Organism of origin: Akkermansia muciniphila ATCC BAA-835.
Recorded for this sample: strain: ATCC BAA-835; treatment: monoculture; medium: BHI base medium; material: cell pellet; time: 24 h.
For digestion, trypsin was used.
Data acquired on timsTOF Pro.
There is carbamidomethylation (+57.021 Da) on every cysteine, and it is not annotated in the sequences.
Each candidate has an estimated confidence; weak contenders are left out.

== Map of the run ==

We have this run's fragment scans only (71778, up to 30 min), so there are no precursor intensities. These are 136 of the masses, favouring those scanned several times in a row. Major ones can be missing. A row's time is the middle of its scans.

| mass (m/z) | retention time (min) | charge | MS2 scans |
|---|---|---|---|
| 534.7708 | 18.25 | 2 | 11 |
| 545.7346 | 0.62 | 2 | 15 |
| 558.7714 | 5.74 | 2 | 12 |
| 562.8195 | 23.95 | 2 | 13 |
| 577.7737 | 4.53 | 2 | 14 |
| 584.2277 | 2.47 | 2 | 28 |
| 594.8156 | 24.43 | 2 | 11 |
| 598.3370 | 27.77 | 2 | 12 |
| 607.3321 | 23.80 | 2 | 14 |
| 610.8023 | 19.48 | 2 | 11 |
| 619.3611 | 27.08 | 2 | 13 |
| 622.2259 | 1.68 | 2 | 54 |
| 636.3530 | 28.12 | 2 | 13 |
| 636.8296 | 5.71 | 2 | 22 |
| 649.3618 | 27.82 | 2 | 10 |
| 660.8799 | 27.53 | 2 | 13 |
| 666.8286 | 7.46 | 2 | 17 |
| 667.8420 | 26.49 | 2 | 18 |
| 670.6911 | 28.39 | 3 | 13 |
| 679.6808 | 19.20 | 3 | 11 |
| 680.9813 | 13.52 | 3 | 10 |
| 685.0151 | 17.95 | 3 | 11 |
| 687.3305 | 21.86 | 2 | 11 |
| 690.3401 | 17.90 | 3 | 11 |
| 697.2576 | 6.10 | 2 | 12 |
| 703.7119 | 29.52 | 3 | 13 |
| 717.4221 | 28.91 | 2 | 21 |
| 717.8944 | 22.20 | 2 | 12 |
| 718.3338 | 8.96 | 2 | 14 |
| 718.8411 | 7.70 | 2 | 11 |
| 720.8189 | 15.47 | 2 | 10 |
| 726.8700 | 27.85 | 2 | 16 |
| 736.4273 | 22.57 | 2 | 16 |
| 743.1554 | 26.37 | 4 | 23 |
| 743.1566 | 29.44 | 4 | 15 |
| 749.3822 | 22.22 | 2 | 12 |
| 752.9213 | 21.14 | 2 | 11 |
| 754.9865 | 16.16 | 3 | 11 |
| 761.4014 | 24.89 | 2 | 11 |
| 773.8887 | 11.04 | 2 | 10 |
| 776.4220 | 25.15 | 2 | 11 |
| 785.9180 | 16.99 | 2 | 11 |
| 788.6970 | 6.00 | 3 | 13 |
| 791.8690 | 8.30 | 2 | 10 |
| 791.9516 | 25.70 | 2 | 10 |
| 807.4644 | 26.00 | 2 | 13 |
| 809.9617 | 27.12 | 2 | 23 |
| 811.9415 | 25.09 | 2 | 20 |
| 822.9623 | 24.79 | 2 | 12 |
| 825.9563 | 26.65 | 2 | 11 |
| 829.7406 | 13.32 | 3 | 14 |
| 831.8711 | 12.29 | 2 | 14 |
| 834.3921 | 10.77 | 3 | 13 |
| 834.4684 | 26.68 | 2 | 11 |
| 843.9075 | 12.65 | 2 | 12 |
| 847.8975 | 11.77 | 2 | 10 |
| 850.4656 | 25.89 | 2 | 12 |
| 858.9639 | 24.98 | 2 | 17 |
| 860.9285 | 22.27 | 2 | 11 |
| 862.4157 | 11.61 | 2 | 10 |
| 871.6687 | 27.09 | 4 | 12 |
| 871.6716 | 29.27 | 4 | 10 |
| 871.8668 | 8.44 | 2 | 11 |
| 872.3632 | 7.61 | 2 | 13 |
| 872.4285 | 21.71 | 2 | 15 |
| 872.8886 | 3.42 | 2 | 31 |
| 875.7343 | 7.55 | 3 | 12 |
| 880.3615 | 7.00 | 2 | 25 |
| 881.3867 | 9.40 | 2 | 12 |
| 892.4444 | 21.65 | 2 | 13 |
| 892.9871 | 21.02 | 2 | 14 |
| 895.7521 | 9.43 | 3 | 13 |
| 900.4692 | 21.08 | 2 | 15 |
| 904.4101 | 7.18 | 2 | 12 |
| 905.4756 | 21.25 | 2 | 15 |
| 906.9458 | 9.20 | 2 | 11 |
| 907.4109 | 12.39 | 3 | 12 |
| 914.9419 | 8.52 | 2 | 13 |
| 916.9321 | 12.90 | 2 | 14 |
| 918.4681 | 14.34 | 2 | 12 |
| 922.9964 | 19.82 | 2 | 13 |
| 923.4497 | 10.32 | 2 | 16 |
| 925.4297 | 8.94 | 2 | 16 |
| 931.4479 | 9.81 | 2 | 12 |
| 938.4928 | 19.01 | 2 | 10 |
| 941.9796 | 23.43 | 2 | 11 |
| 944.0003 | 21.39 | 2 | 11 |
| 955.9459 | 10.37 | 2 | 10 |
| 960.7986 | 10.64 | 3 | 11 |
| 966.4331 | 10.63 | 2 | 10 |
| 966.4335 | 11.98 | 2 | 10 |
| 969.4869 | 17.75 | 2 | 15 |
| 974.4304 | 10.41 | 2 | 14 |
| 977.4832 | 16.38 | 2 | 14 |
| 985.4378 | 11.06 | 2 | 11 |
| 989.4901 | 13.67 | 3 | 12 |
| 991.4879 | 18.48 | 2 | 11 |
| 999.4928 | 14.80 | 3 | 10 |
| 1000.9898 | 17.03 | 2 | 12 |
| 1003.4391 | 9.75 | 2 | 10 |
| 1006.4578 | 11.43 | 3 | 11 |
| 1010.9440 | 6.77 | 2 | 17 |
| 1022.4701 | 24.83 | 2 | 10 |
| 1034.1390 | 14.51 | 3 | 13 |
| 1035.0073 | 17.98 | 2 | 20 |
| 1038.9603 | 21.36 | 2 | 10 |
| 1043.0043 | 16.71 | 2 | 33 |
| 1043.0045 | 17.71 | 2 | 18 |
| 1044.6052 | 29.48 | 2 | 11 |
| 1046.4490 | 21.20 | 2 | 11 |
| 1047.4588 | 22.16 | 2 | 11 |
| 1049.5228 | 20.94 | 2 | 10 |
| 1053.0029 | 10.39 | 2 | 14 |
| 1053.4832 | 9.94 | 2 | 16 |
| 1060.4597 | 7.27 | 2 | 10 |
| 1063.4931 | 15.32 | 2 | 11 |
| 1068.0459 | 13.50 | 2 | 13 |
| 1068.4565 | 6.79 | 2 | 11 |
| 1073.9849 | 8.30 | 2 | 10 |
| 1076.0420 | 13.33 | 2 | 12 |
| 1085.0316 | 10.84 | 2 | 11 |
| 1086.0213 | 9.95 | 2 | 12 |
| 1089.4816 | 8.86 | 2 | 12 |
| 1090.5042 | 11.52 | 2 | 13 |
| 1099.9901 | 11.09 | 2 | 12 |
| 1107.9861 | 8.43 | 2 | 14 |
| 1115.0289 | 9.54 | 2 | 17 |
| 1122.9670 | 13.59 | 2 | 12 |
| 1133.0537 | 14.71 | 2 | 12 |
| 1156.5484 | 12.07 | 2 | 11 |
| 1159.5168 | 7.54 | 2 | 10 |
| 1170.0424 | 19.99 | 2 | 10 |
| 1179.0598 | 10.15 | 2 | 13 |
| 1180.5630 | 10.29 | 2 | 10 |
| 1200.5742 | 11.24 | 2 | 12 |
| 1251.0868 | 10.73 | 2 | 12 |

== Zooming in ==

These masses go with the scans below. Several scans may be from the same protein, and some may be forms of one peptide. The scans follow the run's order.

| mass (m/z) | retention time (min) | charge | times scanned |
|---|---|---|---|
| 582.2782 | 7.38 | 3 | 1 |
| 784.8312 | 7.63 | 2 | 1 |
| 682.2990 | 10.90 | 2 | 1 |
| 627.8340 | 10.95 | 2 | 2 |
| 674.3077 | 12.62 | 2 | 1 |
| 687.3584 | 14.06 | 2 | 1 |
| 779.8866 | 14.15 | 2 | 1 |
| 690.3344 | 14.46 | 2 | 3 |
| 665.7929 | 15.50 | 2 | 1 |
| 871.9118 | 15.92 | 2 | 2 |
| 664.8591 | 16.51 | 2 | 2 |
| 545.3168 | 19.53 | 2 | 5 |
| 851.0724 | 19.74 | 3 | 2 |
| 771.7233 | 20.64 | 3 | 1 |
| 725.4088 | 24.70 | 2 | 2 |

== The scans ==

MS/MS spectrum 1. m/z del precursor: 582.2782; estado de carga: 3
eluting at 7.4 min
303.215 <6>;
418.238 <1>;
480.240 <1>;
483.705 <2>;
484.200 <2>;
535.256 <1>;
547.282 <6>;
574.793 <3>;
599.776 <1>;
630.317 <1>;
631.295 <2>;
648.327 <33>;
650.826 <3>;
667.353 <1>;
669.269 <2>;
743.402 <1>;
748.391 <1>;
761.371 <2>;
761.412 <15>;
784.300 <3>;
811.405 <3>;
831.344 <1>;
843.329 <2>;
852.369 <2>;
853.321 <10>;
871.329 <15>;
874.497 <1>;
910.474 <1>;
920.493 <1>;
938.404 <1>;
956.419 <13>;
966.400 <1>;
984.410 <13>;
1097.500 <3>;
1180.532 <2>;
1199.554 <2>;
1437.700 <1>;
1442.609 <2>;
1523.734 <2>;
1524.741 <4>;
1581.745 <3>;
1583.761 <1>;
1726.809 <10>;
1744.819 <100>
Peaks accounted for:
- 303.22: y2 +KR
- 418.24: y3 +D
- 547.28: y4 +E
- 648.33: y5 +T
- 761.41: y6 +I
- 874.50: y7 +I
- 650.83: y11++
- 1437.70: y12 +H
- 1524.74: y13 +S
- 1581.75: y14 +G
- 669.27: b6
- 784.30: b7 +D
- 871.33: b8 +S
- 984.41: b9 +I
- 1097.50: b10 +I
- 599.78: b11++ +T
- 1442.61: b13 +ED
- 630.32: y5-H2O
- 631.30: y5-NH3
- 743.40: y6-H2O
- 853.32: b8-H2O
- 966.40: b9-H2O
- 483.71: b9-H2O++
- 1180.53: b11-H2O
- 843.33: a8
- 956.42: a9
- 1744.82: precursor
Peptide: YGSHHSDSIITEDKR
How sure: 99%

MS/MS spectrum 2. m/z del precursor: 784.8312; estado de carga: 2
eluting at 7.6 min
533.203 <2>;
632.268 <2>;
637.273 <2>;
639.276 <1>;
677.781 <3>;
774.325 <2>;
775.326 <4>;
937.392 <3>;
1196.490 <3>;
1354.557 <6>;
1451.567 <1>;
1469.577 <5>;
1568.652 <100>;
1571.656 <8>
Peaks accounted for:
- 637.27: y5
- 774.33: y6 +H
- 937.39: y7 +Y
- 1196.49: y9 +CV
- 1354.56: y11 +SA
- 677.78: y11++
- 1469.58: y12 +D
- 533.20: b5
- 632.27: b6 +V
- 1451.57: y12-H2O
- 1568.65: precursor
Peptide: VDSACVYHNCSTR
How sure: 99%

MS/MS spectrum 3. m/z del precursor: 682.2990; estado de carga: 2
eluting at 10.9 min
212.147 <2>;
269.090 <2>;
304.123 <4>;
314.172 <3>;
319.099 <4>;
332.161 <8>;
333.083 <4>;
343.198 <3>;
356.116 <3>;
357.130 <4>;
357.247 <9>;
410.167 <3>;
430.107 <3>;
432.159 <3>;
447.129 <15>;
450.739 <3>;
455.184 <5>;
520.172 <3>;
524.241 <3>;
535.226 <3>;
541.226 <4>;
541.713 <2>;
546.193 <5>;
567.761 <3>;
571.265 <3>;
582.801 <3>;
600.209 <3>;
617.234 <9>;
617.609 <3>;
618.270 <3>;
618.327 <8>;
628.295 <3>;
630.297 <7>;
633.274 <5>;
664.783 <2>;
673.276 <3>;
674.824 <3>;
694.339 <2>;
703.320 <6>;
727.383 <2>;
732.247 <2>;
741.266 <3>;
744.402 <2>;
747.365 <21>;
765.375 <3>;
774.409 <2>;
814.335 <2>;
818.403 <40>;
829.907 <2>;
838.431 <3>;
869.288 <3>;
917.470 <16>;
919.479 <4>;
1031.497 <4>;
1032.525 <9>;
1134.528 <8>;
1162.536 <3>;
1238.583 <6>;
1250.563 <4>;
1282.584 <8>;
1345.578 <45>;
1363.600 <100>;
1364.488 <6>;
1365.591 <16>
Peaks accounted for:
- 694.34: y6
- 765.38: y7 +A
- 1031.50: y9 +EH
- 618.27: y11++ +GM[Oxidation]
- 747.37: y7-H2O
- 535.23: b5-CH4SO
- 1363.60: precursor
Peptide: QGM[Oxidation]EHASGDLFR
How sure: 85%
Further peaks fit a co-eluting peptide: NNGCVAETCPLK, 2+, precursor 681.81. Ions: y3 357.25, y5 618.33, y7 818.40, y8 917.47, y10 1134.53

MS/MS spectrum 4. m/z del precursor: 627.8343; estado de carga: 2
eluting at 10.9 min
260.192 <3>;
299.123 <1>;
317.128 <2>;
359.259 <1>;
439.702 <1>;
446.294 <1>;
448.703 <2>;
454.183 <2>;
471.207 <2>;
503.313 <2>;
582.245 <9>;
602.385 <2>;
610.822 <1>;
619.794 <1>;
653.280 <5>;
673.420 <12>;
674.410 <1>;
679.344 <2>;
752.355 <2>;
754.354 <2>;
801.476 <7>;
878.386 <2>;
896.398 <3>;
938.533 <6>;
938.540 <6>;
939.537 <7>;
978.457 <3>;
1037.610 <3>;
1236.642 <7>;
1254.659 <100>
Peaks accounted for:
- 260.19: y2 +LK
- 359.26: y3 +V
- 446.29: y4 +S
- 503.31: y5 +G
- 602.39: y6 +V
- 673.42: y7 +A
- 801.48: y8 +Q
- 938.54: y9 +H
- 1037.61: y10 +V
- 317.13: b3 +GCV
- 454.18: b4 +H
- 582.25: b5 +Q
- 653.28: b6 +A
- 752.36: b7 +V
- 896.40: b9 +GS
- 448.70: b9++
- 299.12: b3-H2O
- 878.39: b9-H2O
- 439.70: b9-H2O++
- 978.46: b10-NH3
- 1254.66: precursor
Peptide: GCVHQAVGSVLK
How sure: 99%

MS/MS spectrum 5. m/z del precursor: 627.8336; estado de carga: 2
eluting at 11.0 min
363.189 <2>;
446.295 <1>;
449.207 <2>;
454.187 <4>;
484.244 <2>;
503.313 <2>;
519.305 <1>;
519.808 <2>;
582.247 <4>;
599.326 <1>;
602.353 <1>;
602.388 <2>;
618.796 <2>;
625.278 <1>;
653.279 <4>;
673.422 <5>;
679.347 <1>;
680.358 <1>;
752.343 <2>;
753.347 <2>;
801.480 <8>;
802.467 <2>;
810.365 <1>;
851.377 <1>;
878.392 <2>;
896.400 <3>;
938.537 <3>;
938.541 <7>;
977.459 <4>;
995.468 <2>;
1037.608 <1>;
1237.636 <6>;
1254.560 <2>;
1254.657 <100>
Same precursor as scan 4 and at about the same time. Recurring here: scan 4's b9, y4, y5, y6, y7, y8, y9 and y10.
Peaks accounted for:
- 446.30: y4
- 503.31: y5 +G
- 602.39: y6 +V
- 673.42: y7 +A
- 801.48: y8 +Q
- 938.54: y9 +H
- 1037.61: y10 +V
- 519.31: y10++
- 599.33: y11++ +C
- 454.19: b4
- 582.25: b5 +Q
- 653.28: b6 +A
- 752.34: b7 +V
- 896.40: b9 +GS
- 995.47: b10 +V
- 878.39: b9-H2O
- 977.46: b10-H2O
- 1254.66: precursor
Peptide: GCVHQAVGSVLK
How sure: 99%

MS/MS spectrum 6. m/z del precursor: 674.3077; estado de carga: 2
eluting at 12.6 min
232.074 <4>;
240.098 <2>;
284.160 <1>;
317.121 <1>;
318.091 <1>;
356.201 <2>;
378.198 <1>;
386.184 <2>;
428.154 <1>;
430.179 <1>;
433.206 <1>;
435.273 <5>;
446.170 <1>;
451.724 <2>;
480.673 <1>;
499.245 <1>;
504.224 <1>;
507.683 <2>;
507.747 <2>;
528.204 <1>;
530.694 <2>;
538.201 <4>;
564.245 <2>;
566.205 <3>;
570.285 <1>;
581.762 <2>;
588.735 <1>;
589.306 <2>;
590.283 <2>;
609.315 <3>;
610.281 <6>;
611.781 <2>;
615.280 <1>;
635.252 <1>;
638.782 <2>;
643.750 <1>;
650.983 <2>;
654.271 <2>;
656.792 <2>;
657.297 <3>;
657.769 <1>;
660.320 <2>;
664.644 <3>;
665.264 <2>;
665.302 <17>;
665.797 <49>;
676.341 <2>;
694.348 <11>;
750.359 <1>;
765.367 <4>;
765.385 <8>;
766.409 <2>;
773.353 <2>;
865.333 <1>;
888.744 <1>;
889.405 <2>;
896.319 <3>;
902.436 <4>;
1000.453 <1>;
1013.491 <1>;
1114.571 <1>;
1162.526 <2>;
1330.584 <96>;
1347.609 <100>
Compared with scan 3, the neutral mass is about 15.98 Da lighter. The peaks in common include that scan's y6 and y7. Shifted by that mass, divided by the ion's charge: that scan's y11++ to 610.28.
Peaks accounted for:
- 435.27: y3 +LFR
- 694.35: y6 +SGD
- 765.39: y7 +A
- 902.44: y8 +H
- 451.72: y8++
- 1162.53: y10 +ME
- 581.76: y10++
- 610.28: y11++ +G
- 446.17: b4
- 654.27: b6 +HA
- 589.31: y5-H2O
- 590.28: y5-NH3
- 676.34: y6-H2O
- 1013.49: y9-H2O
- 428.15: b4-H2O
- 566.21: b5-NH3
- 896.32: b9-NH3
- 665.30: precursor-H2O++
- 665.80: precursor-NH3++
- 1347.61: precursor
- 433.21: internal GDLF
Peptide: QGMEHASGDLFR
How sure: 99%

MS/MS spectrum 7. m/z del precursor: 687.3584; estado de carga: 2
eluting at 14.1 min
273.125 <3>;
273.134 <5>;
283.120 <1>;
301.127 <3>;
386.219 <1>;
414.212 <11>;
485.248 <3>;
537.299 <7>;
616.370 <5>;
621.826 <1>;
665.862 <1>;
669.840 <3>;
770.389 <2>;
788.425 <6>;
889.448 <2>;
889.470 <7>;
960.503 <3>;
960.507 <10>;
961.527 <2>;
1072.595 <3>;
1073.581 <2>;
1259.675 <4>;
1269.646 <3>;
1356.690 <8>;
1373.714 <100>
Peaks accounted for:
- 616.37: y5
- 788.43: y7 +GD
- 889.47: y8 +T
- 960.51: y9 +A
- 1073.58: y10 +L
- 537.30: y10++
- 1259.68: y11 +W
- 301.13: b2 +NW
- 414.21: b3 +L
- 485.25: b4 +A
- 621.83: y11-NH3++
- 283.12: b2-H2O
- 273.13: a2
- 386.22: a3
- 1373.71: precursor
Peptide: NWLATGDKEALR
How sure: 99%

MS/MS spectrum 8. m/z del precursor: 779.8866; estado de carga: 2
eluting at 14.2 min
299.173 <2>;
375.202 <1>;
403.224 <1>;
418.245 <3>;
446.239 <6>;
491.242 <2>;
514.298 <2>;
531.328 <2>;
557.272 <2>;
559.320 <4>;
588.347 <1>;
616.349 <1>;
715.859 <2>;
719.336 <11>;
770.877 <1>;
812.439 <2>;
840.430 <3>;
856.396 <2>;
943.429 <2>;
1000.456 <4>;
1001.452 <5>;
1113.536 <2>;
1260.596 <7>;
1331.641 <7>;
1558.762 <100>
Peaks accounted for:
- 491.24: y5
- 719.34: y7 +PM
- 856.40: y8 +H
- 943.43: y9 +S
- 1000.46: y10 +G
- 1113.54: y11 +I
- 557.27: y11++
- 1260.60: y12 +F
- 1331.64: y13 +A
- 715.86: y14++ +V
- 299.17: b4
- 446.24: b5 +F
- 559.32: b6 +I
- 616.35: b7 +G
- 840.43: b9 +SH
- 418.25: a5
- 531.33: a6
- 588.35: a7
- 812.44: a9
- 770.88: precursor-H2O++
- 1558.76: precursor
- 375.20: internal GVAF
- 1001.45: y10 13C
Peptide: AGVAFIGSHPMAGSEK
How sure: 99%

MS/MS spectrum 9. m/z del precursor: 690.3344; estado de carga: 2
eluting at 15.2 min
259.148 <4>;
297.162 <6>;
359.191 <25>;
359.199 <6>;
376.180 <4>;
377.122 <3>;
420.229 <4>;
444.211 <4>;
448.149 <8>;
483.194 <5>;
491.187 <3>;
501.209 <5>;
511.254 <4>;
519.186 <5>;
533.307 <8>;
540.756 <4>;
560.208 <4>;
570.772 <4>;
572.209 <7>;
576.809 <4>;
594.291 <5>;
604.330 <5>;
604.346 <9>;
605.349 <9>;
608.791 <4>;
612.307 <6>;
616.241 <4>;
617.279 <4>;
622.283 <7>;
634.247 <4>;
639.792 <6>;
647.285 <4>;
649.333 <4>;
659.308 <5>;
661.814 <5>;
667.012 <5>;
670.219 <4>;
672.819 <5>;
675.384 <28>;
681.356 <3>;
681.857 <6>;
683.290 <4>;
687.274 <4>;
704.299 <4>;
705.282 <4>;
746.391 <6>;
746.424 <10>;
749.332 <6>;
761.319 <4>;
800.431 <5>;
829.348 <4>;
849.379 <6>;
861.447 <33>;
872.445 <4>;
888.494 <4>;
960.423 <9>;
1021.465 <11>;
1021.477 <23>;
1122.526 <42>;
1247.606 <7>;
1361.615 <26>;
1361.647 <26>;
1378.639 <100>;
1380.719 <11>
Peaks accounted for:
- 420.23: y3 +CLK
- 533.31: y4 +L
- 604.35: y5 +A
- 675.38: y6 +A
- 746.42: y7 +A
- 861.45: y8 +D
- 1021.48: y9 +C
- 1122.53: y10 +T
- 359.19: b4
- 634.25: b6 +CD
- 705.28: b7 +A
- 501.21: b5-H2O
- 616.24: b6-H2O
- 687.27: b7-H2O
- 829.35: b9-H2O
- 448.15: internal TCDA
Peptide: GTVTCDAAALCLK
How sure: 99%

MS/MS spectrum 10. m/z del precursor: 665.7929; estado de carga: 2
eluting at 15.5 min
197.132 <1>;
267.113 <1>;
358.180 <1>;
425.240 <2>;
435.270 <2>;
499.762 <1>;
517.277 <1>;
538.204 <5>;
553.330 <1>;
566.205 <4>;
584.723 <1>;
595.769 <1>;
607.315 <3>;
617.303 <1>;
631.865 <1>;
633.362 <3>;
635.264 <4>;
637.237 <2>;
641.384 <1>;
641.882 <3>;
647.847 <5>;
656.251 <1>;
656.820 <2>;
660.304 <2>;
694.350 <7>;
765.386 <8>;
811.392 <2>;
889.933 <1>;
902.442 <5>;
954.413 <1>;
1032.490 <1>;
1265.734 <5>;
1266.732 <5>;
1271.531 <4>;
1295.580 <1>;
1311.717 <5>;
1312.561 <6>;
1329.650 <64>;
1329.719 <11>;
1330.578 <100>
Relative to scan 6, the neutral mass is about 17.03 Da lighter. Recurring here: that scan's y3, y6, y7 and y8. Moved by the same mass: that scan's b6 to 637.24.
Peaks accounted for:
- 435.27: y3 +LFR
- 607.32: y5 +GD
- 694.35: y6 +S
- 765.39: y7 +A
- 902.44: y8 +H
- 566.21: b5
- 637.24: b6 +A
- 538.20: a5
- 1330.58: precursor
Peptide: [Gln->pyro-Glu]-QGMEHASGDLFR
How sure: 90%

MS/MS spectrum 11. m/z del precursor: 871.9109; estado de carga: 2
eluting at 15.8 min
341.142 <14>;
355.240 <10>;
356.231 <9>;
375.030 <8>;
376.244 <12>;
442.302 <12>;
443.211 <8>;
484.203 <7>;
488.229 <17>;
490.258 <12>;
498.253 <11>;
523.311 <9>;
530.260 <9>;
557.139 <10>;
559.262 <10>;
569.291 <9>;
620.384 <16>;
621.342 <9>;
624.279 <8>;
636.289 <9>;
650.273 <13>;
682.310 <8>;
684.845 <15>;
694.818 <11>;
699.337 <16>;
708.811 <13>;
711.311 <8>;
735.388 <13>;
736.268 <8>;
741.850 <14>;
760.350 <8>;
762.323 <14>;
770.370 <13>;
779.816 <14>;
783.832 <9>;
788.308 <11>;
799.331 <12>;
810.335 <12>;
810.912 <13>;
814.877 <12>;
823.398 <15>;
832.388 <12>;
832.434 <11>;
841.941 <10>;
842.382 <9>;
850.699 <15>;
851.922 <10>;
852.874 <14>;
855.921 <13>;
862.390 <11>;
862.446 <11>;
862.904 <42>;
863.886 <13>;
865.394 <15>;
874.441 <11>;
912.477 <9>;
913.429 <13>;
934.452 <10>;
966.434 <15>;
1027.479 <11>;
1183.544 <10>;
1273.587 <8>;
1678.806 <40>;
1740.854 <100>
Peaks accounted for: no ion series assigned
Peptide: unidentified

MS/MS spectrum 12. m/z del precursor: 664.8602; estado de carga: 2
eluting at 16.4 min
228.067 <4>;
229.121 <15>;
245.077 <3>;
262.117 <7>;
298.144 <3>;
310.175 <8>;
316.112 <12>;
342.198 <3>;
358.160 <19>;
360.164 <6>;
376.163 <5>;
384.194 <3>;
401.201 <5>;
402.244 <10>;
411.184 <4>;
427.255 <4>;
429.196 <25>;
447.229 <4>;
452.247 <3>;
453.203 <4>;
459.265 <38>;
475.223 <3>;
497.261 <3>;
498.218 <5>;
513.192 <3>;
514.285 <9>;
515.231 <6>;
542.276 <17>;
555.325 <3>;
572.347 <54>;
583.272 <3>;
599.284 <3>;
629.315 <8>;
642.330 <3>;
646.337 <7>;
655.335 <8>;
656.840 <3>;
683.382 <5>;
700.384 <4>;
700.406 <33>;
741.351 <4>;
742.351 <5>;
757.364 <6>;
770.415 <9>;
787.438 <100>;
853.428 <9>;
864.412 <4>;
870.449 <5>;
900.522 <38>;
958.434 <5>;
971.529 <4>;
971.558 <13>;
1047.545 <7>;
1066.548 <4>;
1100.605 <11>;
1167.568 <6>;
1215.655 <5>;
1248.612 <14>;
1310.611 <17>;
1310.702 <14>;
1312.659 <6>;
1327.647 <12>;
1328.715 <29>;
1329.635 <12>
Peaks accounted for:
- 402.24: y3 +QVR
- 459.27: y4 +G
- 572.35: y5 +L
- 700.41: y6 +Q
- 787.44: y7 +S
- 900.52: y8 +L
- 971.56: y9 +A
- 1100.61: y10 +E
- 229.12: b2 +LD
- 358.16: b3 +E
- 429.20: b4 +A
- 542.28: b5 +L
- 629.32: b6 +S
- 757.36: b7 +Q
- 870.45: b8 +L
- 555.33: y5-NH3
- 683.38: y6-NH3
- 342.20: y6-NH3++
- 770.42: y7-NH3
- 411.18: b4-H2O
- 853.43: b8-NH3
- 401.20: a4
- 514.29: a5
- 1328.72: precursor
- 245.08: internal DE
- 316.11: internal DEA
Peptide: LDEALSQLGQVR
How sure: 99%

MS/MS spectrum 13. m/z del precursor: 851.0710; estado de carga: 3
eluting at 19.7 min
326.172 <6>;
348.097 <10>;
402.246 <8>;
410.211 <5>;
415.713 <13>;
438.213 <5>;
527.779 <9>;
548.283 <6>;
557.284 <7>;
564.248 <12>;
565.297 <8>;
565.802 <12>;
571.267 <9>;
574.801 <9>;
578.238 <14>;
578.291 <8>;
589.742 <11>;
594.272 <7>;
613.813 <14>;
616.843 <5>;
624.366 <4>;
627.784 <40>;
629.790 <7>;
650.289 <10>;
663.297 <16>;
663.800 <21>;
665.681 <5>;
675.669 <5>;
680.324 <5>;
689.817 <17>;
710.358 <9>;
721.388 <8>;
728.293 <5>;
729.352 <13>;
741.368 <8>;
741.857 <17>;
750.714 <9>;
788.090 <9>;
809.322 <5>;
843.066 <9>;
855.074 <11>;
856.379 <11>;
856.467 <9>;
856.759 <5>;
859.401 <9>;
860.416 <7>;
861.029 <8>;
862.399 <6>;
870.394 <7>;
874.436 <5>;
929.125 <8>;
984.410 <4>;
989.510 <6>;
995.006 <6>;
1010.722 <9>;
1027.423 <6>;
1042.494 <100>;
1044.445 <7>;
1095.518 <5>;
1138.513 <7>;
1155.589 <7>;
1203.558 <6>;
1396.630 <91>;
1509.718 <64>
Peaks accounted for:
- 415.71: y7++
- 1042.49: y9 +PD
- 1155.59: y10 +L
- 578.29: y10++
- 613.81: y11++ +A
- 729.35: y20+++
- 728.29: b6
- 1027.42: b9 +GIE
- 578.24: b10++ +Q
- 627.78: b11++ +V
- 663.30: b12++ +A
- 1396.63: b13 +A
- 1509.72: b14 +L
- 689.82: b13-H2O++
- 326.17: internal LPD
- 663.80: b12++ 13C
Peptide: VEHMACGIEQVAALPDPVGECIR
How sure: 90%

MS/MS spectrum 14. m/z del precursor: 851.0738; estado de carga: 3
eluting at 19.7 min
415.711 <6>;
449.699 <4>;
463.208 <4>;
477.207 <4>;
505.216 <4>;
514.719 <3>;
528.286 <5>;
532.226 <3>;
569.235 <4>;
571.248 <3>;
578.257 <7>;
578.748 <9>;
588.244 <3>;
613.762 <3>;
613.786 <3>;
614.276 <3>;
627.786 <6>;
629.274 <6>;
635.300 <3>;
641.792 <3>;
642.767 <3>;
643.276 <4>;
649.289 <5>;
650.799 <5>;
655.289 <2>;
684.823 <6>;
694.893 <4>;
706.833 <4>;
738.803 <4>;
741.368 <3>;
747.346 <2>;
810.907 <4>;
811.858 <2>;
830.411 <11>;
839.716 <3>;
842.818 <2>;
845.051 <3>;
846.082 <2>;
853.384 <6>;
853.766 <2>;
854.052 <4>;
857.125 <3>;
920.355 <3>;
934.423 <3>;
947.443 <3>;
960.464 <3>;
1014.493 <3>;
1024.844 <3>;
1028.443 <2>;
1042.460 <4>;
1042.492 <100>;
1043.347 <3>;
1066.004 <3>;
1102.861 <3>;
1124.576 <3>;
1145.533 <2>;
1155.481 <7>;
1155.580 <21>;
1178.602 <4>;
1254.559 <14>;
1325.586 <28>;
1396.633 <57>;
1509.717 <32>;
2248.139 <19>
The same precursor as scan 13 and at about the same time. Recurring here: that scan's b11++, b13, b14, y7++, y9 and y10.
Peaks accounted for:
- 830.41: y7
- 415.71: y7++
- 1042.49: y9 +PD
- 1155.58: y10 +L
- 449.70: b8++
- 1155.48: b10 +EQ
- 578.26: b10++
- 1254.56: b11 +V
- 627.79: b11++
- 1325.59: b12 +A
- 1396.63: b13 +A
- 1509.72: b14 +L
- 505.22: b9-H2O++
- 569.24: b10-H2O++
Peptide: VEHMACGIEQVAALPDPVGECIR
How sure: 90%

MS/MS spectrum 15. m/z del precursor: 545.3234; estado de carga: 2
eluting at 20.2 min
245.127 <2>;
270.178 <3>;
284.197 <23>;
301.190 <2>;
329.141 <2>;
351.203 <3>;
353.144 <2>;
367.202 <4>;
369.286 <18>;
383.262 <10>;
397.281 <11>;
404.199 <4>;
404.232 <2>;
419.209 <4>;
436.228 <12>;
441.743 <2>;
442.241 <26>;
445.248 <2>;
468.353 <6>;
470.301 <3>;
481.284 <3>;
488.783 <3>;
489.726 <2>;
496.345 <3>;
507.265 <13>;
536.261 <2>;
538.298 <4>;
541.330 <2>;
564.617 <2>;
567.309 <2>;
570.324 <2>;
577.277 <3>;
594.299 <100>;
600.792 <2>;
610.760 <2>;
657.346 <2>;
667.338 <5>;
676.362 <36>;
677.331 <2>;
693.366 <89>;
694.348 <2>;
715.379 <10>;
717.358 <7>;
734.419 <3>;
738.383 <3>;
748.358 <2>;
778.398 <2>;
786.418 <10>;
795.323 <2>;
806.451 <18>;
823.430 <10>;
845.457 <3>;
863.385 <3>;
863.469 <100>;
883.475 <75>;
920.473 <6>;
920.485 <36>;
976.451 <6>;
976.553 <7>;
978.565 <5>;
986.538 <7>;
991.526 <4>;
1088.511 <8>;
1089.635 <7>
Peaks accounted for:
- 436.23: y4
- 507.27: y5 +A
- 594.30: y6 +S
- 693.37: y7 +V
- 806.45: y8 +L
- 863.47: y9 +G
- 976.55: y10 +L
- 488.78: y10++
- 284.20: b3 +LLG
- 397.28: b4 +L
- 496.35: b5 +V
- 419.21: y4-NH3
- 577.28: y6-NH3
- 845.46: y9-H2O
- 369.29: a4
- 468.35: a5
- 1089.64: precursor
- 270.18: internal GLV
- 383.26: internal LGLV
Peptide: LLGLVSAGGFR
How sure: 99%

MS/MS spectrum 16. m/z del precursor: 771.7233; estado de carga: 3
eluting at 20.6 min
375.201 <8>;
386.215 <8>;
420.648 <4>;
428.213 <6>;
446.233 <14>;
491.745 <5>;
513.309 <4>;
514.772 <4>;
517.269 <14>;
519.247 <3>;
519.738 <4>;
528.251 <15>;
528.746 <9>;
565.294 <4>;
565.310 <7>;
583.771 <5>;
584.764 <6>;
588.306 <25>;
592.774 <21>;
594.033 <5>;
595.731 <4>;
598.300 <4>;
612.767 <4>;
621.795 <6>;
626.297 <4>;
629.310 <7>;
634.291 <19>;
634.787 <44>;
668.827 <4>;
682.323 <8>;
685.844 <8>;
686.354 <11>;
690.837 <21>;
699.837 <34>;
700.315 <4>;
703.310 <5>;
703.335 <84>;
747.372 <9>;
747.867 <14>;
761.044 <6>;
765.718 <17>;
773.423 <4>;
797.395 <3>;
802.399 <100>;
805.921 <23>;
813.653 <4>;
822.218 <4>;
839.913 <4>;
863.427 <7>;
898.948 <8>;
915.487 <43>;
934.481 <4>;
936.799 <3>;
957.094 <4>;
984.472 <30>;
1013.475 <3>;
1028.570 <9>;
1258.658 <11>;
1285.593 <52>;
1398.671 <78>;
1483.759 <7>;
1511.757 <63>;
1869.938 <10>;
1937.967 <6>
Peaks accounted for:
- 375.20: y3 +AER
- 446.23: y4 +A
- 517.27: y5 +A
- 588.31: y6 +A
- 703.34: y7 +D
- 802.40: y8 +V
- 915.49: y9 +L
- 1028.57: y10 +L
- 565.31: y11++ +T
- 1258.66: y12 +E
- 386.22: b3 +TQR
- 984.47: b9
- 528.25: b10++ +A
- 592.77: b11++ +E
- 1285.59: b12 +T
- 1398.67: b13 +L
- 699.84: b13++
- 1511.76: b14 +L
- 805.92: b15++ +V
- 863.43: b16++ +D
- 898.95: b17++ +A
- 934.48: b18++ +A
- 519.25: b10-H2O++
- 519.74: b10-NH3++
- 583.77: b11-H2O++
- 634.29: b12-H2O++
- 634.79: b12-NH3++
- 690.84: b13-H2O++
- 747.37: b14-H2O++
- 747.87: b14-NH3++
- 797.40: b15-NH3++
- 1483.76: a14
- 765.72: precursor-H2O+++
Peptide: TQRPGVCNAAETLLVDAAAAER
How sure: 99%

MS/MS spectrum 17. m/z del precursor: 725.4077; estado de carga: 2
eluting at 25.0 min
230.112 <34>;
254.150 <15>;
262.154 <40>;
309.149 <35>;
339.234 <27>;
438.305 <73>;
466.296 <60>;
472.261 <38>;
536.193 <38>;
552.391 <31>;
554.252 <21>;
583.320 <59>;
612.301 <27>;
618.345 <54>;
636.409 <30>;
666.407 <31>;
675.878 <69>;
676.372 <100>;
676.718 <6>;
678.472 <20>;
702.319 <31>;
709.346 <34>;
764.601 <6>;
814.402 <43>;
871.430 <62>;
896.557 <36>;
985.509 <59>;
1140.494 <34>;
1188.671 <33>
Peaks accounted for:
- 262.15: y2 +SR
- 554.25: y4 +YE
- 814.40: y6 +FI
- 871.43: y7 +G
- 675.88: y12++
- 466.30: b5
- 636.41: b7 +IG
- 896.56: b9 +FI
- 1188.67: b11 +YE
- 618.35: y11-H2O++
- 438.31: a5
Peptide: VPLGVIGFIYESR
How sure: 99%

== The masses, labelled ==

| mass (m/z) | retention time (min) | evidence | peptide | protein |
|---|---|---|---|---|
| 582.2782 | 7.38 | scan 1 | YGSHHSDSIITEDKR | proA |
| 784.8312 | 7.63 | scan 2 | VDSACVYHNCSTR | proA |
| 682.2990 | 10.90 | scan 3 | QGM[Oxidation]EHASGDLFR | Prephenate dehydrogenase (B2UMX0) |
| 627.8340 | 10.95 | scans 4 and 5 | GCVHQAVGSVLK | Prephenate dehydrogenase (B2UMX0) |
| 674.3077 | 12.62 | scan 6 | QGMEHASGDLFR | Prephenate dehydrogenase (B2UMX0) |
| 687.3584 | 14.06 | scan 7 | NWLATGDKEALR | Prephenate dehydrogenase (B2UMX0) |
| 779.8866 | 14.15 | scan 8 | AGVAFIGSHPMAGSEK | Prephenate dehydrogenase (B2UMX0) |
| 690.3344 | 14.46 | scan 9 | GTVTCDAAALCLK | proA |
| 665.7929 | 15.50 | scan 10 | [Gln->pyro-Glu]-QGMEHASGDLFR | Prephenate dehydrogenase (B2UMX0) |
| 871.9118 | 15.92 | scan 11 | unknown | - |
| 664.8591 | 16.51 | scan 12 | LDEALSQLGQVR | Prephenate dehydrogenase (B2UMX0) |
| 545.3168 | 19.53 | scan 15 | LLGLVSAGGFR | Prephenate dehydrogenase (B2UMX0) |
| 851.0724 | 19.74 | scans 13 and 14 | VEHMACGIEQVAALPDPVGECIR | proA |
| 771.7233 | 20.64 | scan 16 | TQRPGVCNAAETLLVDAAAAER | proA |
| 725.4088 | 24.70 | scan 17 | VPLGVIGFIYESR | proA |

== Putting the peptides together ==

- Scans 1, 2, 9, 13, 14, 16 and 17: 6 peptides of Gamma-glutamyl phosphate reductase (proA, B2UNZ6). These scans cover residues 78-100, 115-140, 252-273, 338-352 and 361-373 of its 429 residues.
- Scans 3, 4, 5, 6, 7, 8, 10, 12 and 15: 6 peptides of Prephenate dehydrogenase (Amuc_0337, B2UMX0). These scans cover residues 109-120, 122-149, 218-228 and 256-279 of its 295 residues.